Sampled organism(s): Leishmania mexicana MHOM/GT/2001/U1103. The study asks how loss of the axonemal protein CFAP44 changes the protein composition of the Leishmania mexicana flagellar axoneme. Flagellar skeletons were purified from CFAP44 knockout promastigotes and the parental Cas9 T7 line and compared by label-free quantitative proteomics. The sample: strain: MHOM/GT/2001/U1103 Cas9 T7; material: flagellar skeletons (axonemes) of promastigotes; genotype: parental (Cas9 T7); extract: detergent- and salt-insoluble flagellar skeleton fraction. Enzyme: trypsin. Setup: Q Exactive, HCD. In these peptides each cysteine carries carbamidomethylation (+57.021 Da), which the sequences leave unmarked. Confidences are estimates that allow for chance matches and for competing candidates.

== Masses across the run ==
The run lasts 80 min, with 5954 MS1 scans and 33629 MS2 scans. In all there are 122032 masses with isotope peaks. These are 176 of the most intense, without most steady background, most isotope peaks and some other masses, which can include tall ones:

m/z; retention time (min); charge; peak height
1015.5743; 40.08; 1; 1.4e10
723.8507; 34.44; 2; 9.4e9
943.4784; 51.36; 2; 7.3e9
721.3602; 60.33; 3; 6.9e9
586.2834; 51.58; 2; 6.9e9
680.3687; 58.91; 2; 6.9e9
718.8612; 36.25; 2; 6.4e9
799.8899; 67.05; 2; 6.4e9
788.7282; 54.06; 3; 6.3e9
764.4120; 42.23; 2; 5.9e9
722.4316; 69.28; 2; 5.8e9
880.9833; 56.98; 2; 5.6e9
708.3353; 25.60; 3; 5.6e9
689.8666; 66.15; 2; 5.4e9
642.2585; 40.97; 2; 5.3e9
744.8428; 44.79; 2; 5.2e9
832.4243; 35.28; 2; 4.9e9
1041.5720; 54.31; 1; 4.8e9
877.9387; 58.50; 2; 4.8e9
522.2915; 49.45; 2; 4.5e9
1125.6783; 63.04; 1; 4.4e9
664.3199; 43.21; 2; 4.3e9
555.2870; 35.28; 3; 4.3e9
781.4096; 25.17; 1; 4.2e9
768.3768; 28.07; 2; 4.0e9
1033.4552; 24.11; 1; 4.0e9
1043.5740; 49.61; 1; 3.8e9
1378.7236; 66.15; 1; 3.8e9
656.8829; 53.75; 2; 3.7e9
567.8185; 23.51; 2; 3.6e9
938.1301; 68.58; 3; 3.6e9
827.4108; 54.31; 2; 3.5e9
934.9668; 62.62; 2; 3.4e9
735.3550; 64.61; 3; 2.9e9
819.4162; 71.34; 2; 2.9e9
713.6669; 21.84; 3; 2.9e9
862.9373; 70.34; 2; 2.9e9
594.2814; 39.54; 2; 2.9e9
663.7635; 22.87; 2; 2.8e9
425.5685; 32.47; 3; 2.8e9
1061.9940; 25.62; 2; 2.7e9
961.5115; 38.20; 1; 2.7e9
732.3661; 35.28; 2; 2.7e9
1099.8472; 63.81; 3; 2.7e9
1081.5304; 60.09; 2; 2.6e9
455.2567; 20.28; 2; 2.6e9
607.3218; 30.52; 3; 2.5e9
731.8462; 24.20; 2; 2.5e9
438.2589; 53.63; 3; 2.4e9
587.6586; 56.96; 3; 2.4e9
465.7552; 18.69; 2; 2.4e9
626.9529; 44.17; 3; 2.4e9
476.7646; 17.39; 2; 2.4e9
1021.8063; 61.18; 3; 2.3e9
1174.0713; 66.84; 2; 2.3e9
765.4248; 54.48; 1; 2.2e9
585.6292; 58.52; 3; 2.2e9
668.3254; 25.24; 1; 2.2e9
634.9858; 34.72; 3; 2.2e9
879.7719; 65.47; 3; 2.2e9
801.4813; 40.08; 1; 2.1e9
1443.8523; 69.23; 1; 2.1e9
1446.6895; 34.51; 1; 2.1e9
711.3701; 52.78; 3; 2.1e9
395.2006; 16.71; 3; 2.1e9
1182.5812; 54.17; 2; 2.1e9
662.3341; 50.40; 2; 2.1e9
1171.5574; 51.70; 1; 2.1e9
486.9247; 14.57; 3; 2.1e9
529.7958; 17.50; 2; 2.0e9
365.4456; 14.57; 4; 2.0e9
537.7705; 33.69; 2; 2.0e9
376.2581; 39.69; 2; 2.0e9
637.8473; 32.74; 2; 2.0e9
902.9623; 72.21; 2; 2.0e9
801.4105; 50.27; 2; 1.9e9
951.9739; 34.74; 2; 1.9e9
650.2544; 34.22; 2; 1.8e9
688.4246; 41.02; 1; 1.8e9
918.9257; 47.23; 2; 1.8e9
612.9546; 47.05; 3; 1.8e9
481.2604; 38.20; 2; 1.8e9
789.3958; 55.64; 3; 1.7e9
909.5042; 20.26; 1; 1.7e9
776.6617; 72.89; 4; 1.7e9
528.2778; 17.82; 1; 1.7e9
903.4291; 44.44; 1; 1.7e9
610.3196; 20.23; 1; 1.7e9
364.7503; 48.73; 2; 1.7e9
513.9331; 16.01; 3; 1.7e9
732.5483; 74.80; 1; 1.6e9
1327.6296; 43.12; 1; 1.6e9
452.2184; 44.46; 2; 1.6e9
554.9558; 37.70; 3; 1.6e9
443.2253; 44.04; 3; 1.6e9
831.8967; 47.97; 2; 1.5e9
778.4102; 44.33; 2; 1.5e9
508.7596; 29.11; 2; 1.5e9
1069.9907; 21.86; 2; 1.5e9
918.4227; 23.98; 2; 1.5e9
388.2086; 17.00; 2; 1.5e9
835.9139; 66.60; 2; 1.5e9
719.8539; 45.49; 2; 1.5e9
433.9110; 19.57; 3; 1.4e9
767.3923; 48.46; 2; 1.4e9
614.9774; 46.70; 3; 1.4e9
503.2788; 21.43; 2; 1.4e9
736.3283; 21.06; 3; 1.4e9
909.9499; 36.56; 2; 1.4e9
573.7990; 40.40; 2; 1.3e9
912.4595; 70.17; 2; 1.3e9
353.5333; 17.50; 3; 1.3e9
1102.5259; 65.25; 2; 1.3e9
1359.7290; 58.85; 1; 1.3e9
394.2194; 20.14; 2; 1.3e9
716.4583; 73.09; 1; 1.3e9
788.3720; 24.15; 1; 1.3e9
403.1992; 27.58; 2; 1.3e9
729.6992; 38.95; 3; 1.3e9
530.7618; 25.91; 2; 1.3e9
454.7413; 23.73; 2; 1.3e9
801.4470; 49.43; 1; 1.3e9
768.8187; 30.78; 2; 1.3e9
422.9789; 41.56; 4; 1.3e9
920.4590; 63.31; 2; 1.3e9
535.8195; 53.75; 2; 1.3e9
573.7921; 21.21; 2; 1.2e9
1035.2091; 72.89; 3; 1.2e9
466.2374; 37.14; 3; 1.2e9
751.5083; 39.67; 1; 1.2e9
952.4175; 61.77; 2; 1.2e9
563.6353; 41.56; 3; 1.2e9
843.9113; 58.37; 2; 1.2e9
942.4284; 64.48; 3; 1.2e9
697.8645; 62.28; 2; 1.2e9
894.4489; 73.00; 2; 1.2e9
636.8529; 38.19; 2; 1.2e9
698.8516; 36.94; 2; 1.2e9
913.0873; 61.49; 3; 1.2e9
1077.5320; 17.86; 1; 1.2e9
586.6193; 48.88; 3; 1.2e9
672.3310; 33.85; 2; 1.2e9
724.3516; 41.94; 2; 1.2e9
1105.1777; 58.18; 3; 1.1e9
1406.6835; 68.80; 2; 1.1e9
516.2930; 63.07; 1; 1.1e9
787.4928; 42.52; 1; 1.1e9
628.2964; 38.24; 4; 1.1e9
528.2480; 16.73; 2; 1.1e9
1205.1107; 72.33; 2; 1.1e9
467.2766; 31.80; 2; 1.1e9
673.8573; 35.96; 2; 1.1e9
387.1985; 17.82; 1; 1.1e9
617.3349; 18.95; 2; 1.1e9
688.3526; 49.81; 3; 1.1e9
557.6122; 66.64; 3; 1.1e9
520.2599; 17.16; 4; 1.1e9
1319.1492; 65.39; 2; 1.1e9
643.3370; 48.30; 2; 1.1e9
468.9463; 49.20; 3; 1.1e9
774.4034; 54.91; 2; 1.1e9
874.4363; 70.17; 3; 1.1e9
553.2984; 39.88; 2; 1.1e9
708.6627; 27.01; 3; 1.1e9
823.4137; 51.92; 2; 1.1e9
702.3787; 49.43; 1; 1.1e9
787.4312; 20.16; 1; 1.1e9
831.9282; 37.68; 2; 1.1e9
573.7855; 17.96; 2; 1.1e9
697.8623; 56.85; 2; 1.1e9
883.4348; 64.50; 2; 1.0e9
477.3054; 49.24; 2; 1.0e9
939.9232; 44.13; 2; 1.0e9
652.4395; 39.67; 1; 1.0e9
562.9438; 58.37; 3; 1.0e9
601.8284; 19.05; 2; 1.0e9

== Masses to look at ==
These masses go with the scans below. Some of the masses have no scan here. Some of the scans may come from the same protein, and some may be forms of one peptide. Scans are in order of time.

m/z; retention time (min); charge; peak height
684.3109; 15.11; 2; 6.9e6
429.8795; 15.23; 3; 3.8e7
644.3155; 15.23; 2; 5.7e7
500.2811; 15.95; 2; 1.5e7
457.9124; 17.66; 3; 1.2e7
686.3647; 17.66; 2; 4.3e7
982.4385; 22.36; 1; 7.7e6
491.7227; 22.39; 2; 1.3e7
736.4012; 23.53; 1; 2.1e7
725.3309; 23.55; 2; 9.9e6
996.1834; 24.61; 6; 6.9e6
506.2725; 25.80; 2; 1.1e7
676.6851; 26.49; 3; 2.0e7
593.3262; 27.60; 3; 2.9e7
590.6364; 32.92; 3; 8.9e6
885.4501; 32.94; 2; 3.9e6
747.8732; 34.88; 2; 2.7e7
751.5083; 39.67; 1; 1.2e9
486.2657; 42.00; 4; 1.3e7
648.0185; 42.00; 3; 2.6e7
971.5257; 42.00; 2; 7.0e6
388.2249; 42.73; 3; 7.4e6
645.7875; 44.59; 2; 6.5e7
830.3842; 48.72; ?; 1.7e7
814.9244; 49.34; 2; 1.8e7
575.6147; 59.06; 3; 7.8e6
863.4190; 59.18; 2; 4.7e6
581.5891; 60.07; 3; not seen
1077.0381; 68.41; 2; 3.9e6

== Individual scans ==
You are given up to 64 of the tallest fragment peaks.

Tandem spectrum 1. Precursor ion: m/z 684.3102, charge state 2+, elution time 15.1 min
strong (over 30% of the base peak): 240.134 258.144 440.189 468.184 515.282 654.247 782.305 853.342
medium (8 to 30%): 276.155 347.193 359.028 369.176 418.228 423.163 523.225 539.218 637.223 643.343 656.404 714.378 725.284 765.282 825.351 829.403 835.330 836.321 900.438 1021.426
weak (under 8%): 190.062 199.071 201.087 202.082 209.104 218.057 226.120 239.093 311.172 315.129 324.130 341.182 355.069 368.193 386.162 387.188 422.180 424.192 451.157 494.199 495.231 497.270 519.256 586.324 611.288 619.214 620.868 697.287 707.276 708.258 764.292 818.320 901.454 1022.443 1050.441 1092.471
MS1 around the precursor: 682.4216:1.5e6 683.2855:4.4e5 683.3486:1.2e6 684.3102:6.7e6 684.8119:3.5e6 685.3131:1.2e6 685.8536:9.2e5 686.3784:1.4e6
Top hit: [Acetyl]-SSNHADAGAPAAEK
Match confidence: 99%
Source protein: aspartate--tRNA ligase (LMXM_29_0460, E9B0H1)
Peak identities: 853.342 -> b9 | 782.305 -> b8 | 515.282 -> y5 | 468.184 -> b4 | 258.144 -> y2-H2O | 440.189 -> a4 | 240.134 -> int APA | 654.247 -> b6 | 347.193 -> y3 | 369.176 -> int PAAE | 539.218 -> b5 | 276.155 -> y2 | 900.438 -> y10 | 836.321 -> b9-NH3 | 829.403 -> y9 | 725.284 -> b7 | 765.282 -> b8-NH3 | 714.378 -> y8 | 637.223 -> b6-NH3 | 418.228 -> y4 | 1021.426 -> b11 | 835.330 -> b9-H2O | 643.343 -> y7 | 825.351 -> a9 | 202.082 -> int SN | 199.071 -> b2-H2O | 201.087 -> int AE | 324.130 -> int HAD | 1092.471 -> b12 | 764.292 -> b8-H2O | 519.256 -> y11^2 | 497.270 -> y5-H2O | 209.104 -> int HA | 451.157 -> b4-NH3 | 315.129 -> int ADAG | 586.324 -> y6 | 707.276 -> b7-H2O | 226.120 -> int GAP | 708.258 -> b7-NH3 | 697.287 -> a7 | 311.172 -> int APAA

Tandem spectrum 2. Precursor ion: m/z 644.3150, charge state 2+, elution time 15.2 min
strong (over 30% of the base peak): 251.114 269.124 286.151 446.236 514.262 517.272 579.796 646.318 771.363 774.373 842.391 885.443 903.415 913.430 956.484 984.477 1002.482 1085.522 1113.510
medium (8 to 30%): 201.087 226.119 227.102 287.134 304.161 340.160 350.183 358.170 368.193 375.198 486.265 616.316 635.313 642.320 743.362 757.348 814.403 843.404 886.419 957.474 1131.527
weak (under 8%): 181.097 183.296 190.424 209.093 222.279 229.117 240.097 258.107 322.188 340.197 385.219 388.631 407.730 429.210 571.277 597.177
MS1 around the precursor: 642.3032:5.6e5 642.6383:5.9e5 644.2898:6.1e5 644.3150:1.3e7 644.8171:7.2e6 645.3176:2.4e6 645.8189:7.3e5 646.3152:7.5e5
Top hit: ERVEQEAAAER
Match confidence: 90%
Source protein: Uncharacterized protein (LMXM_24_2330, E9AX79)
Peak identities: 269.124 -> b2-NH3 | 1002.482 -> y9 | 903.415 -> y8 | 774.373 -> y7 | 517.272 -> y5 | 1113.510 -> b10 | 913.430 -> b8 | 1085.522 -> a10 | 771.363 -> b6 | 646.318 -> y6 | 984.477 -> b9 | 956.484 -> a9 | 286.151 -> b2 | 514.262 -> b4 | 579.796 -> y10^2 | 885.443 -> a8 | 446.236 -> y4 | 635.313 -> p-H2O^2 | 757.348 -> y7-NH3 | 743.362 -> a6 | 201.087 -> int EA | 375.198 -> y3 | 642.320 -> b5 | 368.193 -> b3-NH3 | 358.170 -> y3-NH3 | 287.134 -> y2-NH3 | 304.161 -> y2 | 486.265 -> a4 | 385.219 -> b3 | 571.277 -> y10-NH3^2 | 229.117 -> int VE | 429.210 -> y4-NH3 | 258.107 -> int EQ | 240.097 -> int EQ-H2O

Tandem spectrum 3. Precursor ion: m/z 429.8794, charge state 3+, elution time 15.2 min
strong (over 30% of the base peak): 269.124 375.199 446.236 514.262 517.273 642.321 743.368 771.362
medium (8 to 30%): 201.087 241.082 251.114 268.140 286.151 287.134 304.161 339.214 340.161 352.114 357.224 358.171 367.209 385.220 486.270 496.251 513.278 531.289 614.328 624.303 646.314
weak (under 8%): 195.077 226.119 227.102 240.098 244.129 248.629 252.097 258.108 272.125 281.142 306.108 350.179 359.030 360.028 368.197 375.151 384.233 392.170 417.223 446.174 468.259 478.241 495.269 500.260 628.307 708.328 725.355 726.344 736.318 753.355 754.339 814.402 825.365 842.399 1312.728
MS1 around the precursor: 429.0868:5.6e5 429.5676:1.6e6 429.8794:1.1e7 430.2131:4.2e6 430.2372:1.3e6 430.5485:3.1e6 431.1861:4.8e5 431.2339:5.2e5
The same neutral mass as scan 2, in a different charge state and at about the same time. Shared peaks include that scan's b4, b5, b6, y2, y3, y4, y5 and y6.
Top hit: ERVEQEAAAER
Match confidence: 99%
Source protein: Uncharacterized protein (LMXM_24_2330, E9AX79)
Peak identities: 446.236 -> y4 | 517.273 -> y5 | 375.199 -> y3 | 514.262 -> b4 | 642.321 -> b5 | 771.362 -> b6 | 269.124 -> b2-NH3 | 743.368 -> a6 | 367.209 -> b3-H2O | 268.140 -> b2-H2O | 286.151 -> b2 | 496.251 -> b4-H2O | 646.314 -> y6 | 304.161 -> y2 | 486.270 -> a4 | 513.278 -> int RVEQ | 614.328 -> a5 | 287.134 -> y2-NH3 | 201.087 -> int EA | 385.220 -> b3 | 358.171 -> y3-NH3 | 357.224 -> a3 | 628.307 -> y6-H2O | 754.339 -> b6-NH3 | 240.098 -> int EQ-H2O | 842.399 -> b7 | 753.355 -> b6-H2O | 814.402 -> a7 | 272.125 -> int EAA | 258.108 -> int EQ | 248.629 -> b4-H2O^2 | 368.197 -> b3-NH3

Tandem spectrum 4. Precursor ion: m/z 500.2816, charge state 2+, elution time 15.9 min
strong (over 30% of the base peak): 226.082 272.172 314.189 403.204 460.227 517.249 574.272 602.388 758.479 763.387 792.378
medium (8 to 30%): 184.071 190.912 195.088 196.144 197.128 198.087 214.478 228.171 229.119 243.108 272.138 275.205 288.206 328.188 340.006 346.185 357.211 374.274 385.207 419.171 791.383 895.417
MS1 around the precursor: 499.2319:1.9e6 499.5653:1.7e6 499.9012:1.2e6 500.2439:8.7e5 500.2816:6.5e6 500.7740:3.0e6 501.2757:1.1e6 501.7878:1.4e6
Top hit: not identified

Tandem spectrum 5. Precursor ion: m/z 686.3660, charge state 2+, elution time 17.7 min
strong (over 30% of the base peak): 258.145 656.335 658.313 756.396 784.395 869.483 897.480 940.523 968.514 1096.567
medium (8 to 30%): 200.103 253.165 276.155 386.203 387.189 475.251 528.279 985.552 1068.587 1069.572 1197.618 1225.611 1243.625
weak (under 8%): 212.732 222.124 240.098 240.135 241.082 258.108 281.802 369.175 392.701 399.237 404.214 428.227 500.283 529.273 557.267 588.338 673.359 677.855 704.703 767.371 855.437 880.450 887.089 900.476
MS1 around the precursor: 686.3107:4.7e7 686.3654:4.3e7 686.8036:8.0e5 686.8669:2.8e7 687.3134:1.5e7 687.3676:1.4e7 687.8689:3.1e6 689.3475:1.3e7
Top hit: LREEQQIAQEK
Match confidence: 99%
Source protein: Uncharacterized protein (LMXM_24_2330, E9AX79)
Peak identities: 784.395 -> b6 | 869.483 -> a7 | 968.514 -> b8 | 940.523 -> a8 | 258.145 -> y2-H2O | 656.335 -> b5 | 1096.567 -> b9 | 897.480 -> b7 | 756.396 -> a6 | 475.251 -> y4 | 1068.587 -> a9 | 387.189 -> y3-NH3 | 386.203 -> y3-H2O | 528.279 -> b4 | 253.165 -> b2-NH3 | 276.155 -> y2 | 1197.618 -> a10 | 1225.611 -> b10 | 200.103 -> int AQ | 404.214 -> y3 | 258.108 -> int EQ | 767.371 -> b6-NH3 | 880.450 -> b7-NH3 | 240.098 -> int EQ-H2O | 392.701 -> b6^2 | 588.338 -> y5 | 677.855 -> p-NH3^2 | 500.283 -> a4 | 399.237 -> b3

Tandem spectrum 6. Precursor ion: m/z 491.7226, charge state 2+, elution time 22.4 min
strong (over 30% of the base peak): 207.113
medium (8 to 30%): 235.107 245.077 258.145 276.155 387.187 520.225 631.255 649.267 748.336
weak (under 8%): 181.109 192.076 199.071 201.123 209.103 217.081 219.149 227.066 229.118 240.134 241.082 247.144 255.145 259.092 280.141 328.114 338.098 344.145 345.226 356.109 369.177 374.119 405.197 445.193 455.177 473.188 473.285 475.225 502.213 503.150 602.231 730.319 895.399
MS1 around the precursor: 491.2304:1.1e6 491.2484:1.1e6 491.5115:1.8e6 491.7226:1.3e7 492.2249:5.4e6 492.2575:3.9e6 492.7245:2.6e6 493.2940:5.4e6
Top hit: SFVEDEEK
Match confidence: 99%
Source protein: Uncharacterized protein (LMXM_24_2330, E9AX79)
Peak identities: 207.113 -> a2 | 748.336 -> y6 | 649.267 -> y5 | 235.107 -> b2 | 520.225 -> y4 | 276.155 -> y2 | 258.145 -> y2-H2O | 387.187 -> y3-H2O | 245.077 -> int ED | 631.255 -> y5-H2O | 374.119 -> int EDE | 344.145 -> int VED | 405.197 -> y3 | 229.118 -> int VE | 356.109 -> int EDE-H2O | 219.149 -> int FV-CO | 473.188 -> int VEDE | 227.066 -> int ED-H2O | 201.123 -> int VE-CO | 217.081 -> int ED-CO | 241.082 -> int EE-H2O | 259.092 -> int EE | 502.213 -> y4-H2O | 730.319 -> y6-H2O | 895.399 -> y7 | 247.144 -> int FV

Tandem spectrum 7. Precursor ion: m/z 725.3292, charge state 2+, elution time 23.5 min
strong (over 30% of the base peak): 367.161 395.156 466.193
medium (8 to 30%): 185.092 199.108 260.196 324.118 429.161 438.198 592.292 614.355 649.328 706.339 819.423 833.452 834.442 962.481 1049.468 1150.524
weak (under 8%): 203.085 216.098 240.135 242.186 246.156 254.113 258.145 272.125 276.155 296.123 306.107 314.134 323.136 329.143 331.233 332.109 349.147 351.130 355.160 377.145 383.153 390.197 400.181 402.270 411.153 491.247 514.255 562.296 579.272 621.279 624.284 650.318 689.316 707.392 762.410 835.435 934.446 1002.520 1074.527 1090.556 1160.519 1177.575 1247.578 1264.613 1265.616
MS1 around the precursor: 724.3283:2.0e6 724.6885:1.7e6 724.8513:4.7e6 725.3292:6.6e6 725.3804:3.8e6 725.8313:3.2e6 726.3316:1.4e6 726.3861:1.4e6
Top hit: MAPTDDINTTNEK
Match confidence: 99%
Source protein: aspartate--tRNA ligase (LMXM_29_0460, E9B0H1)
Peak identities: 1150.524 -> y10 | 706.339 -> y6 | 1049.468 -> y9 | 819.423 -> y7 | 592.292 -> y5 | 491.247 -> y4 | 1247.578 -> y11 | 258.145 -> y2-H2O | 390.197 -> y3 | 934.446 -> y8 | 624.284 -> y11^2 | 689.316 -> y6-NH3 | 276.155 -> y2 | 203.085 -> b2

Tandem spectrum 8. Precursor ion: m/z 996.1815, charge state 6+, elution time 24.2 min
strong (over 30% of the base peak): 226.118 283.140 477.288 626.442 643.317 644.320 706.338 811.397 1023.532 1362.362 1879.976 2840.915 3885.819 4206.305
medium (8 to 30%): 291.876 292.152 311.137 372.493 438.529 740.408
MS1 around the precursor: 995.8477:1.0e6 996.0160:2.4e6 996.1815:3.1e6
Top hit: no reliable match

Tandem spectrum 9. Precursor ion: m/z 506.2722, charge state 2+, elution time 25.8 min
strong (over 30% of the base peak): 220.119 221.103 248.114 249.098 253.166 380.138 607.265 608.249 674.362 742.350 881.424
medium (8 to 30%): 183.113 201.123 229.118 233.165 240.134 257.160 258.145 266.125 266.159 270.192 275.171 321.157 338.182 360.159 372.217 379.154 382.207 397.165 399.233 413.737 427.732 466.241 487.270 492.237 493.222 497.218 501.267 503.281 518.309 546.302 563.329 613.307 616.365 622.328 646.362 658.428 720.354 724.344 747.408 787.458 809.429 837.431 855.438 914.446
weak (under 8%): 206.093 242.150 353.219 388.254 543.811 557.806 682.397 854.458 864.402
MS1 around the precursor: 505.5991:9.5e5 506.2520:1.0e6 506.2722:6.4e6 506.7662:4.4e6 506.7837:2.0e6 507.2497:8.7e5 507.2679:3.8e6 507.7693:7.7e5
Top hit: LREFQYR
Match confidence: 99%
Source protein: Uncharacterized protein (LMXM_24_2330, E9AX79)
Peak identities: 742.350 -> y5 | 253.166 -> b2-NH3 | 881.424 -> y6-NH3 | 674.362 -> b5 | 809.429 -> a6 | 613.307 -> y4 | 546.302 -> b4 | 837.431 -> b6 | 382.207 -> b3-NH3 | 724.344 -> y5-H2O | 270.192 -> b2 | 321.157 -> y2-NH3 | 466.241 -> y3 | 399.233 -> b3 | 338.182 -> y2 | 518.309 -> a4

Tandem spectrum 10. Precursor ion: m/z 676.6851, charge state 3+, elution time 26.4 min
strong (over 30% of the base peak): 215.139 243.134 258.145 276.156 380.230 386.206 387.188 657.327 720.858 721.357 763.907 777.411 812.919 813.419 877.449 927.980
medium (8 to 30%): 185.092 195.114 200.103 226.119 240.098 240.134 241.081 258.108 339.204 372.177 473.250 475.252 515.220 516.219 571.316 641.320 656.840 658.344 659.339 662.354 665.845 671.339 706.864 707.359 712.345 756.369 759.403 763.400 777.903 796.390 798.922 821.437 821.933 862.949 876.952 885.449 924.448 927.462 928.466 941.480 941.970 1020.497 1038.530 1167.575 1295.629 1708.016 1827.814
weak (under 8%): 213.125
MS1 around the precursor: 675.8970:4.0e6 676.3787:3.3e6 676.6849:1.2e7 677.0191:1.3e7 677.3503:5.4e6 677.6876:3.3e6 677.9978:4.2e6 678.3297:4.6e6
Relative to scan 5, the neutral mass is about 656.32 Da heavier. Shared peaks include that scan's y2 and y4. Moved by the same mass, divided by the ion's charge: scan 5's b6^2 to 720.858 (b11^2 here).
Top hit: LEEERLREEQQIAQEK
Match confidence: 99%
Source protein: Uncharacterized protein (LMXM_24_2330, E9AX79)
Peak identities: 258.145 -> y2-H2O | 721.357 -> b11^2+i | 720.858 -> b11^2 | 387.188 -> y3-NH3 | 215.139 -> a2 | 813.419 -> b13^2+i | 276.156 -> y2 | 243.134 -> b2 | 812.919 -> b13^2 | 777.411 -> b12^2 | 657.327 -> b5 | 386.206 -> y3-H2O | 1038.530 -> b8-NH3 | 475.252 -> y4 | 1295.629 -> b10-NH3 | 1167.575 -> b9-NH3 | 258.108 -> int EQ | 941.480 -> b15^2 | 240.098 -> int EQ-H2O | 200.103 -> int AQ | 876.952 -> b14^2 | 712.345 -> b11-NH3^2 | 372.177 -> b3 | 571.316 -> y5-NH3

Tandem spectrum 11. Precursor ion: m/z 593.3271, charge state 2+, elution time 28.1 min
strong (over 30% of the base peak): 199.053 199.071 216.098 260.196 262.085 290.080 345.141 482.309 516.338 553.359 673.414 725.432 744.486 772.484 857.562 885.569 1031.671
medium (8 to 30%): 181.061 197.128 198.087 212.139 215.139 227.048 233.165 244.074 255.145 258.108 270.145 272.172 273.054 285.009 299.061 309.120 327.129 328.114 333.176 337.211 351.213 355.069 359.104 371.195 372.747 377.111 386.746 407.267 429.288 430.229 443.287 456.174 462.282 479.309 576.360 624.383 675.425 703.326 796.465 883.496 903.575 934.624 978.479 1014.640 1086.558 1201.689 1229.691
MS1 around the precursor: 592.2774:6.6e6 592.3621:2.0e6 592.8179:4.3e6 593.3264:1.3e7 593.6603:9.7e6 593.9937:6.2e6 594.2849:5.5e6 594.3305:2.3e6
Top hit: no peptide assigned

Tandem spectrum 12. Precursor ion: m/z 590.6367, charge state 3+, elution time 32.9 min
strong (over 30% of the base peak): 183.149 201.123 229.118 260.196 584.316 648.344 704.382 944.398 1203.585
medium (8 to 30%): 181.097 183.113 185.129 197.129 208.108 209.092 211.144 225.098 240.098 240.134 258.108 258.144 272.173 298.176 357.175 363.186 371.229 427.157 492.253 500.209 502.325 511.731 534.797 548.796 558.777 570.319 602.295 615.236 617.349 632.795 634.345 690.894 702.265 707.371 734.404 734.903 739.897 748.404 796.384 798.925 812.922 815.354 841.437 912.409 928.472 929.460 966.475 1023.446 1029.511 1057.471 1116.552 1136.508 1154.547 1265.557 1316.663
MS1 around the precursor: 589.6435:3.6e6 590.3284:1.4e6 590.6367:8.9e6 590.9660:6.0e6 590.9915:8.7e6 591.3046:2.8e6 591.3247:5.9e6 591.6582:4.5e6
Top hit: VEQPISSTSHSDIELK
Match confidence: 99%
Source protein: aspartate--tRNA ligase (LMXM_29_0460, E9B0H1)
Peak identities: 201.123 -> a2 | 260.196 -> y2 | 229.118 -> b2 | 1203.585 -> y11 | 704.382 -> y6 | 841.437 -> y7 | 928.472 -> y8 | 602.295 -> y11^2 | 502.325 -> y4 | 1029.511 -> y9 | 1116.552 -> y10 | 371.229 -> y3-H2O | 298.176 -> int PIS | 707.371 -> y13^2 | 357.175 -> b3 | 617.349 -> y5 | 427.157 -> int SHSD | 1316.663 -> y12 | 929.460 -> b9 | 558.777 -> y10^2 | 1136.508 -> b11-NH3

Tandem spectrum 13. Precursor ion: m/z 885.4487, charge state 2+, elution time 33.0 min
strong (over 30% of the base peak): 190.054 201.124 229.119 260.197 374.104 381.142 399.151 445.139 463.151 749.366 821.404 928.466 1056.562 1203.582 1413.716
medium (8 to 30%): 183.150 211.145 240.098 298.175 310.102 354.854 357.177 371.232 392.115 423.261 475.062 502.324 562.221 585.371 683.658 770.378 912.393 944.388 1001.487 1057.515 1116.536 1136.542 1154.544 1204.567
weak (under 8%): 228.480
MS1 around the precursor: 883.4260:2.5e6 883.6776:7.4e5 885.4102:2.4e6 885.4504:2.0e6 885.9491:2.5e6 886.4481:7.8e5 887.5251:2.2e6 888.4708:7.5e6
The same neutral mass as scan 12, in a different charge state and at about the same time. Shared peaks include that scan's b2, b3, y2, y4, y8, y10 and y11.
Top hit: VEQPISSTSHSDIELK
Match confidence: 90%
Source protein: aspartate--tRNA ligase (LMXM_29_0460, E9B0H1)
Peak identities: 1413.716 -> y13 | 260.197 -> y2 | 1203.582 -> y11 | 201.124 -> a2 | 229.119 -> b2 | 928.466 -> y8 | 1116.536 -> y10 | 298.175 -> int PIS | 502.324 -> y4 | 357.177 -> b3 | 371.232 -> y3-H2O

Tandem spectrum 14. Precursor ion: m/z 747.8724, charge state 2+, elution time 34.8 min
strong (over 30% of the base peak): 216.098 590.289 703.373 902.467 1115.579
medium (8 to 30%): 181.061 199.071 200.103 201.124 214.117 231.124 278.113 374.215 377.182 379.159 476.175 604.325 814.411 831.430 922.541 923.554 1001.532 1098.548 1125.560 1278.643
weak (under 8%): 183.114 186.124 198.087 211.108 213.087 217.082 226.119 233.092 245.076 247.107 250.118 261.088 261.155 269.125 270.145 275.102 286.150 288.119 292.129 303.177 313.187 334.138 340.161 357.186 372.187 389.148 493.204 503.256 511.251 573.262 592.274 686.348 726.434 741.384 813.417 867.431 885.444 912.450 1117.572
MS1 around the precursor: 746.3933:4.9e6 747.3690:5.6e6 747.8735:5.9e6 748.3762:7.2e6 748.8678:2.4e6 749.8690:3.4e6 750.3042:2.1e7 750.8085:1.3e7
Top hit: SQYNVAQLSEAQR selected as M+1
Match confidence: 99%
Source protein: Uncharacterized protein (LMXM_24_2330, E9AX79)
Peak identities: 902.467 -> y8 | 216.098 -> b2 | 1115.579 -> y10 | 590.289 -> y5 | 703.373 -> y6 | 1278.643 -> y11 | 831.430 -> y7 | 278.113 -> int YN | 1001.532 -> y9 | 374.215 -> y3 | 814.411 -> y7-NH3 | 379.159 -> b3 | 476.175 -> b4-NH3 | 200.103 -> int AQ | 199.071 -> b2-NH3 | 201.124 -> int LS | 214.117 -> int NV | 1098.548 -> y10-NH3 | 377.182 -> int YNV | 286.150 -> y2-NH3 | 592.274 -> b5 | 503.256 -> y4 | 186.124 -> int NV-CO | 885.444 -> y8-NH3 | 303.177 -> y2 | 493.204 -> b4 | 573.262 -> y5-NH3 | 250.118 -> int YN-CO | 292.129 -> int QY | 813.417 -> y7-H2O | 357.186 -> y3-NH3 | 183.114 -> int LS-H2O | 198.087 -> b2-H2O | 217.082 -> int SE | 686.348 -> y6-NH3 | 288.119 -> int SEA | 313.187 -> int AQL

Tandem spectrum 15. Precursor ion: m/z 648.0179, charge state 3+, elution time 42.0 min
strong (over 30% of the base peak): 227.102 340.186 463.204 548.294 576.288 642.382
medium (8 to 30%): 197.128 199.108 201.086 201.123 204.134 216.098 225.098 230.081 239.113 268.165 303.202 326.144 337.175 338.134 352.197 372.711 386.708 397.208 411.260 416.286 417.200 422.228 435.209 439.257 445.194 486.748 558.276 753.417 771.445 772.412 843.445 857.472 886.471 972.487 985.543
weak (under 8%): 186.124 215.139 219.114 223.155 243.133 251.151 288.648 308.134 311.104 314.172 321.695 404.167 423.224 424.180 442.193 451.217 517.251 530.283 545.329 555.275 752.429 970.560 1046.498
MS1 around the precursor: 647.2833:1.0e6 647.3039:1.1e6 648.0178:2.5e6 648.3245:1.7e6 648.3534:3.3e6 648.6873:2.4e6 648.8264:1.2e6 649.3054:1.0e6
Top hit: SHTHIPVAELSQPELVGK
Match confidence: 99%
Source protein: aspartate--tRNA ligase (LMXM_29_0460, E9B0H1)
Peak identities: 576.288 -> b5 | 642.382 -> y6 | 463.204 -> b4 | 340.186 -> int PEL | 227.102 -> int PE | 548.294 -> a5 | 204.134 -> y2 | 972.487 -> b9 | 303.202 -> y3 | 337.175 -> b6^2 | 857.472 -> y8 | 558.276 -> b5-H2O | 439.257 -> int PELV | 416.286 -> y4 | 197.128 -> int PV | 445.194 -> b4-H2O | 225.098 -> b2 | 486.748 -> b9^2 | 352.197 -> int THI | 843.445 -> b8 | 386.708 -> b7^2 | 753.417 -> y7-NH3 | 772.412 -> b7 | 397.208 -> int PVAE | 422.228 -> b8^2 | 326.144 -> b3 | 216.098 -> int SQ | 268.165 -> int PVA | 239.113 -> int HT | 199.108 -> int PE-CO | 201.086 -> int AE | 435.209 -> a4 | 201.123 -> int LS | 752.429 -> y7-H2O | 215.139 -> int EL-CO | 308.134 -> b3-H2O | 243.133 -> int EL | 545.329 -> y5 | 970.560 -> y9 | 186.124 -> y2-H2O | 223.155 -> int HI-CO | 321.695 -> y6^2 | 288.648 -> b5^2 | 442.193 -> int SQPE | 314.172 -> int AEL | 251.151 -> int HI

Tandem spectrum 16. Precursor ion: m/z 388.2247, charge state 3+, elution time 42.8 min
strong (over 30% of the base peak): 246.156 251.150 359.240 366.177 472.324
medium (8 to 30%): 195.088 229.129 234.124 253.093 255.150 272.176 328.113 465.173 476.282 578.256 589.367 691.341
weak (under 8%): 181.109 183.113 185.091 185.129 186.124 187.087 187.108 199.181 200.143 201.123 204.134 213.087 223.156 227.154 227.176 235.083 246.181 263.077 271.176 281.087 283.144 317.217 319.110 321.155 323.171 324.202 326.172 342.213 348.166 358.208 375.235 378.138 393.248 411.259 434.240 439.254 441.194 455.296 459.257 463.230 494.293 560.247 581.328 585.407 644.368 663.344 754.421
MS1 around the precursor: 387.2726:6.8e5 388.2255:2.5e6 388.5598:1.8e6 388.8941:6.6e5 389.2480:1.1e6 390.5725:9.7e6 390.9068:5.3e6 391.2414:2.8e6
Top hit: IHDPDLLLAR
Match confidence: 99%
Source protein: aspartate--tRNA ligase (LMXM_29_0460, E9B0H1)
Peak identities: 359.240 -> y3 | 366.177 -> b3 | 251.150 -> b2 | 472.324 -> y4 | 246.156 -> y2 | 253.093 -> int HD | 578.256 -> b5 | 229.129 -> y2-NH3 | 691.341 -> b6 | 465.173 -> int HDPD | 328.113 -> int DPD | 326.172 -> int PDL | 199.181 -> int LL-CO | 223.156 -> a2 | 213.087 -> int DP | 342.213 -> y3-NH3 | 348.166 -> b3-H2O | 185.129 -> int LA | 441.194 -> int DPDL | 560.247 -> b5-H2O | 663.344 -> a6 | 227.176 -> int LL | 585.407 -> y5 | 459.257 -> b8^2 | 463.230 -> b4 | 439.254 -> int PDLL | 185.091 -> int DP-CO | 455.296 -> y4-NH3

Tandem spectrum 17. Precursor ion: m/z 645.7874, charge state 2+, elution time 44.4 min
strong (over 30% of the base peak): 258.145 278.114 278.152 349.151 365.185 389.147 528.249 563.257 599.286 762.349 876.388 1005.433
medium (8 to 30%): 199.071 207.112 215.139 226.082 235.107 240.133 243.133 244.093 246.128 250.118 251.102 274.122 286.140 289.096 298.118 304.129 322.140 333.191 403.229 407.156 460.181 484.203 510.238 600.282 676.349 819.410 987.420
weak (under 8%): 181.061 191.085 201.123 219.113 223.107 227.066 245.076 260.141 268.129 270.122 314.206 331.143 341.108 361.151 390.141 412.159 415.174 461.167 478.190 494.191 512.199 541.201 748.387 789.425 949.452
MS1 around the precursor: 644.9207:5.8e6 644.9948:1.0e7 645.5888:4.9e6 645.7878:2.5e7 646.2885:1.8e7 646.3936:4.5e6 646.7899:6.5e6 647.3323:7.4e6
Top hit: unknown

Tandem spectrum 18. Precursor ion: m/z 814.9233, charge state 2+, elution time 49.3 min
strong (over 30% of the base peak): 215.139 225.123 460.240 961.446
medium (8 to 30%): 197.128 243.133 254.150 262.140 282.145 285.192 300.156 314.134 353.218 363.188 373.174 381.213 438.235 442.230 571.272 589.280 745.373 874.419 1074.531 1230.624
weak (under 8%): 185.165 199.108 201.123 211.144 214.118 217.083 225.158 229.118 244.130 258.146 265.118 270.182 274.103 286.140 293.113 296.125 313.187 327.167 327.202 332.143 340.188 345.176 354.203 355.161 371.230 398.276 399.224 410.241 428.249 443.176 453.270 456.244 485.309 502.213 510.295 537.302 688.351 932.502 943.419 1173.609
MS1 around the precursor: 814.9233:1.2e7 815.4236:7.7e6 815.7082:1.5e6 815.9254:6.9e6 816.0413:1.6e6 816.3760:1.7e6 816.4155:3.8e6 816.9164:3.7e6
Top hit: ELGVGVISEGVEPTDK
Match confidence: 99%
Source protein: aspartate--tRNA ligase (LMXM_29_0460, E9B0H1)
Peak identities: 460.240 -> y4 | 225.123 -> b2-H2O | 215.139 -> a2 | 961.446 -> y9 | 300.156 -> b3 | 1074.531 -> y10 | 571.272 -> y5-H2O | 745.373 -> y7 | 438.235 -> b5-H2O | 442.230 -> y4-H2O | 1230.624 -> y12 | 589.280 -> y5 | 262.140 -> y2 | 243.133 -> b2 | 314.134 -> int PTD | 381.213 -> b4-H2O | 373.174 -> int SEGV | 282.145 -> b3-H2O | 874.419 -> y8 | 363.188 -> y3 | 214.118 -> int GVG | 371.230 -> a4 | 345.176 -> y3-H2O | 456.244 -> b5 | 274.103 -> int SEG | 217.083 -> int SE | 270.182 -> int LGV | 537.302 -> b6-H2O | 296.125 -> int PTD-H2O | 244.130 -> y2-H2O | 286.140 -> int EGV | 313.187 -> int GVGV | 443.176 -> int EPTD | 327.202 -> int LGVG | 199.108 -> int PT | 1173.609 -> y11 | 229.118 -> int VE | 399.224 -> b4 | 201.123 -> int IS | 688.351 -> y6 | 428.249 -> a5

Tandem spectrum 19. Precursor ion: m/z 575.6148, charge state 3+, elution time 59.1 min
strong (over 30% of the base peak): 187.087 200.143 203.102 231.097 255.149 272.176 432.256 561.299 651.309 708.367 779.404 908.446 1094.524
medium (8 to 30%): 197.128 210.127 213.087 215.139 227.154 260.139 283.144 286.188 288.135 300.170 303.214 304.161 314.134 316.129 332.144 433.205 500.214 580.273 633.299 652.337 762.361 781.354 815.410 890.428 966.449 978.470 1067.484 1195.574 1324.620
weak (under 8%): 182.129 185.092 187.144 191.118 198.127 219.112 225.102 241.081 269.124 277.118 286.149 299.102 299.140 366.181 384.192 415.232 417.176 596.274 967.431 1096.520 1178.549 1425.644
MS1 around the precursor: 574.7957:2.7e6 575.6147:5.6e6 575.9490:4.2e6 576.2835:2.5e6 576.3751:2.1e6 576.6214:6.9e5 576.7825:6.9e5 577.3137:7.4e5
Top hit: WITETWEAFEERK
Match confidence: 99%
Source protein: Uncharacterized protein (LMXM_24_2330, E9AX79)
Peak identities: 779.404 -> y6 | 272.176 -> a2 | 908.446 -> y7 | 708.367 -> y5 | 231.097 -> int TE | 203.102 -> int TE-CO | 1094.524 -> y8 | 561.299 -> y4 | 432.256 -> y3 | 1195.574 -> y9 | 260.139 -> int TW-CO | 288.135 -> int TW | 303.214 -> y2 | 890.428 -> y7-H2O | 332.144 -> int TET | 314.134 -> int TET-H2O | 213.087 -> int TE-H2O | 781.354 -> b12-NH3^2 | 197.128 -> int IT-H2O | 215.139 -> int IT | 316.129 -> int WE | 300.170 -> b2 | 286.188 -> y2-NH3 | 1324.620 -> y10 | 417.176 -> int ETW | 1178.549 -> y9-NH3 | 191.118 -> int AF-CO | 187.144 -> int IT-CO | 415.232 -> y3-NH3 | 277.118 -> int FE | 286.149 -> int ER | 219.112 -> int AF

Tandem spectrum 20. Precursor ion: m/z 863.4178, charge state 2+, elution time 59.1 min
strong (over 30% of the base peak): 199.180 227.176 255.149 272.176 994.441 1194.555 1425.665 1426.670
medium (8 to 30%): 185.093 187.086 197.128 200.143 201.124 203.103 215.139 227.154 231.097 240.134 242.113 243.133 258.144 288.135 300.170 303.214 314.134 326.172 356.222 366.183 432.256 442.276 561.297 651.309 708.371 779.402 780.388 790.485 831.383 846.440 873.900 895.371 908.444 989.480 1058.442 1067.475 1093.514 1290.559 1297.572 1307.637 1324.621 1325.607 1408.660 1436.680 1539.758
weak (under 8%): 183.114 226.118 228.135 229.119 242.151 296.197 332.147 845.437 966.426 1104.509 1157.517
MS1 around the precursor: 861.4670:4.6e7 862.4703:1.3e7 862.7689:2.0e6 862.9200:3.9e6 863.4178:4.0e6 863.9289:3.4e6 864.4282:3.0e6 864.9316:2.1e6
Top hit: WITETWEAFEERK selected as M+1
Match confidence: 99%
Source protein: Uncharacterized protein (LMXM_24_2330, E9AX79)
Peak identities: 272.176 -> a2 | 1426.670 -> y11+i | 1425.665 -> y11 | 779.402 -> y6 | 908.444 -> y7 | 432.256 -> y3 | 300.170 -> b2 | 303.214 -> y2 | 1324.621 -> y10 | 708.371 -> y5 | 314.134 -> int TET-H2O | 561.297 -> y4 | 332.147 -> int TET

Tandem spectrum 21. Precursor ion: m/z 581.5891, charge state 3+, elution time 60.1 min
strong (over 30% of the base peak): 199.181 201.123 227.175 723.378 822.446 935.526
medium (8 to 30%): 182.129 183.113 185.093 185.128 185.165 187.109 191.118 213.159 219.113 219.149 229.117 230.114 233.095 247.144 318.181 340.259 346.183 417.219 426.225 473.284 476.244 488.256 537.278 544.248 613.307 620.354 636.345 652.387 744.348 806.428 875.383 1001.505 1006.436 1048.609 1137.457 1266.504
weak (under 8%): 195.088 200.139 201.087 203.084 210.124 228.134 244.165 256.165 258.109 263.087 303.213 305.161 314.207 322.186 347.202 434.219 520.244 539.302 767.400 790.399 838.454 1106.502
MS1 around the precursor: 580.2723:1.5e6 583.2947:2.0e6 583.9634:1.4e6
Top hit: SAAFVEMMMMHETAR selected as M+1
Match confidence: 90%
Source protein: Uncharacterized protein (LMXM_24_2330, E9AX79)
Peak identities: 613.307 -> y5 | 744.348 -> y6 | 875.383 -> y7 | 1006.436 -> y8 | 230.114 -> b3 | 1137.457 -> y9 | 1266.504 -> b11 | 476.244 -> b5 | 347.202 -> y3

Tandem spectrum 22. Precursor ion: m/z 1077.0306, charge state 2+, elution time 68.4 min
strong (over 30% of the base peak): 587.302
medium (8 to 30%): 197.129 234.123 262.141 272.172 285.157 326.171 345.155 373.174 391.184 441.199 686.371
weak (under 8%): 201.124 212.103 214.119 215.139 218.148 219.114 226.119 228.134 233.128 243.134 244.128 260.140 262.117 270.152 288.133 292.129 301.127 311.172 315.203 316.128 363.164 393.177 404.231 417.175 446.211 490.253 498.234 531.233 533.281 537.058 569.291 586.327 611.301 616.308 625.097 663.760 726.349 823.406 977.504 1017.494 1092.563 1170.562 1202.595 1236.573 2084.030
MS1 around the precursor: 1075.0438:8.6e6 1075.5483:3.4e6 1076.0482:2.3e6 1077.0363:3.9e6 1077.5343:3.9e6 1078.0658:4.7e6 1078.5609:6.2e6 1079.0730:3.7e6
Top hit: AVNFTWENLTYQVPVEDK
Match confidence: 90%
Source protein: ABC transporter (LMXM_15_0890, E9AQ88)
Peak identities: 587.302 -> y5 | 373.174 -> y3-H2O | 285.157 -> b3 | 391.184 -> y3 | 441.199 -> int PVED | 686.371 -> y6 | 197.129 -> int VP | 326.171 -> int PVE | 262.141 -> y2 | 977.504 -> y8 | 569.291 -> y5-H2O | 490.253 -> y4 | 292.129 -> int YQ | 228.134 -> int NL | 393.177 -> int TYQ | 316.128 -> int WE | 288.133 -> int TW | 260.140 -> int TW-CO | 215.139 -> int LT | 533.281 -> b5 | 214.119 -> int VN | 244.128 -> y2-H2O

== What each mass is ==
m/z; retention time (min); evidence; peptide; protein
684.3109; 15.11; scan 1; [Acetyl]-SSNHADAGAPAAEK; aspartate--tRNA ligase (E9B0H1)
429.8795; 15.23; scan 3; ERVEQEAAAER; Uncharacterized protein (E9AX79)
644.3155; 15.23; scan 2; ERVEQEAAAER; Uncharacterized protein (E9AX79)
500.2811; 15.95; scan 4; unlabelled; -
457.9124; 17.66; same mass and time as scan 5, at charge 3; LREEQQIAQEK; Uncharacterized protein (E9AX79)
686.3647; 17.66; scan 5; LREEQQIAQEK; Uncharacterized protein (E9AX79)
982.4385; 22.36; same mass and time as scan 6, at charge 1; SFVEDEEK; Uncharacterized protein (E9AX79)
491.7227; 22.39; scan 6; SFVEDEEK; Uncharacterized protein (E9AX79)
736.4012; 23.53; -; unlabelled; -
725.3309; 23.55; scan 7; MAPTDDINTTNEK; aspartate--tRNA ligase (E9B0H1)
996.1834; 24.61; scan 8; unlabelled; -
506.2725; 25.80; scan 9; LREFQYR; Uncharacterized protein (E9AX79)
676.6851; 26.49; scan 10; LEEERLREEQQIAQEK; Uncharacterized protein (E9AX79)
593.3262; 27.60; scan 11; unlabelled; -
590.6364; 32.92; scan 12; VEQPISSTSHSDIELK; aspartate--tRNA ligase (E9B0H1)
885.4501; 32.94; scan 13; VEQPISSTSHSDIELK; aspartate--tRNA ligase (E9B0H1)
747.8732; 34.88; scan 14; SQYNVAQLSEAQR selected as M+1; Uncharacterized protein (E9AX79)
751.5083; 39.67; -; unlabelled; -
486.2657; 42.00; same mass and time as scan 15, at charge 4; SHTHIPVAELSQPELVGK; aspartate--tRNA ligase (E9B0H1)
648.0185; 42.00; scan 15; SHTHIPVAELSQPELVGK; aspartate--tRNA ligase (E9B0H1)
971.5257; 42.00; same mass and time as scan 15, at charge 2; SHTHIPVAELSQPELVGK; aspartate--tRNA ligase (E9B0H1)
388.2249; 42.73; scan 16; IHDPDLLLAR; aspartate--tRNA ligase (E9B0H1)
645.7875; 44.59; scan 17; unlabelled; -
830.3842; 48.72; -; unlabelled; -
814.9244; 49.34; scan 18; ELGVGVISEGVEPTDK; aspartate--tRNA ligase (E9B0H1)
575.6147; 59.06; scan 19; WITETWEAFEERK; Uncharacterized protein (E9AX79)
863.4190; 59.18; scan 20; WITETWEAFEERK selected as M+1; Uncharacterized protein (E9AX79)
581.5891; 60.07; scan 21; SAAFVEMMMMHETAR selected as M+1; Uncharacterized protein (E9AX79)
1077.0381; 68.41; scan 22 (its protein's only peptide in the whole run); AVNFTWENLTYQVPVEDK; ABC transporter (E9AQ88) (rests on one peptide)

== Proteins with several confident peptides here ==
- Scans 1, 7, 12, 13, 15, 16 and 18: 6 peptides of aspartate--tRNA ligase (LMXM_29_0460, E9B0H1). These scans cover residues 2-15, 62-79, 144-159, 364-379, 411-423 and 481-490 of its 550 residues.
- Scans 2, 3, 5, 6, 9, 10, 14, 19, 20 and 21: 8 peptides of Uncharacterized protein (LMXM_24_2330, E9AX79). These scans cover residues 56-68, 82-94, 100-114, 142-149, 183-200 and 203-218 of its 258 residues.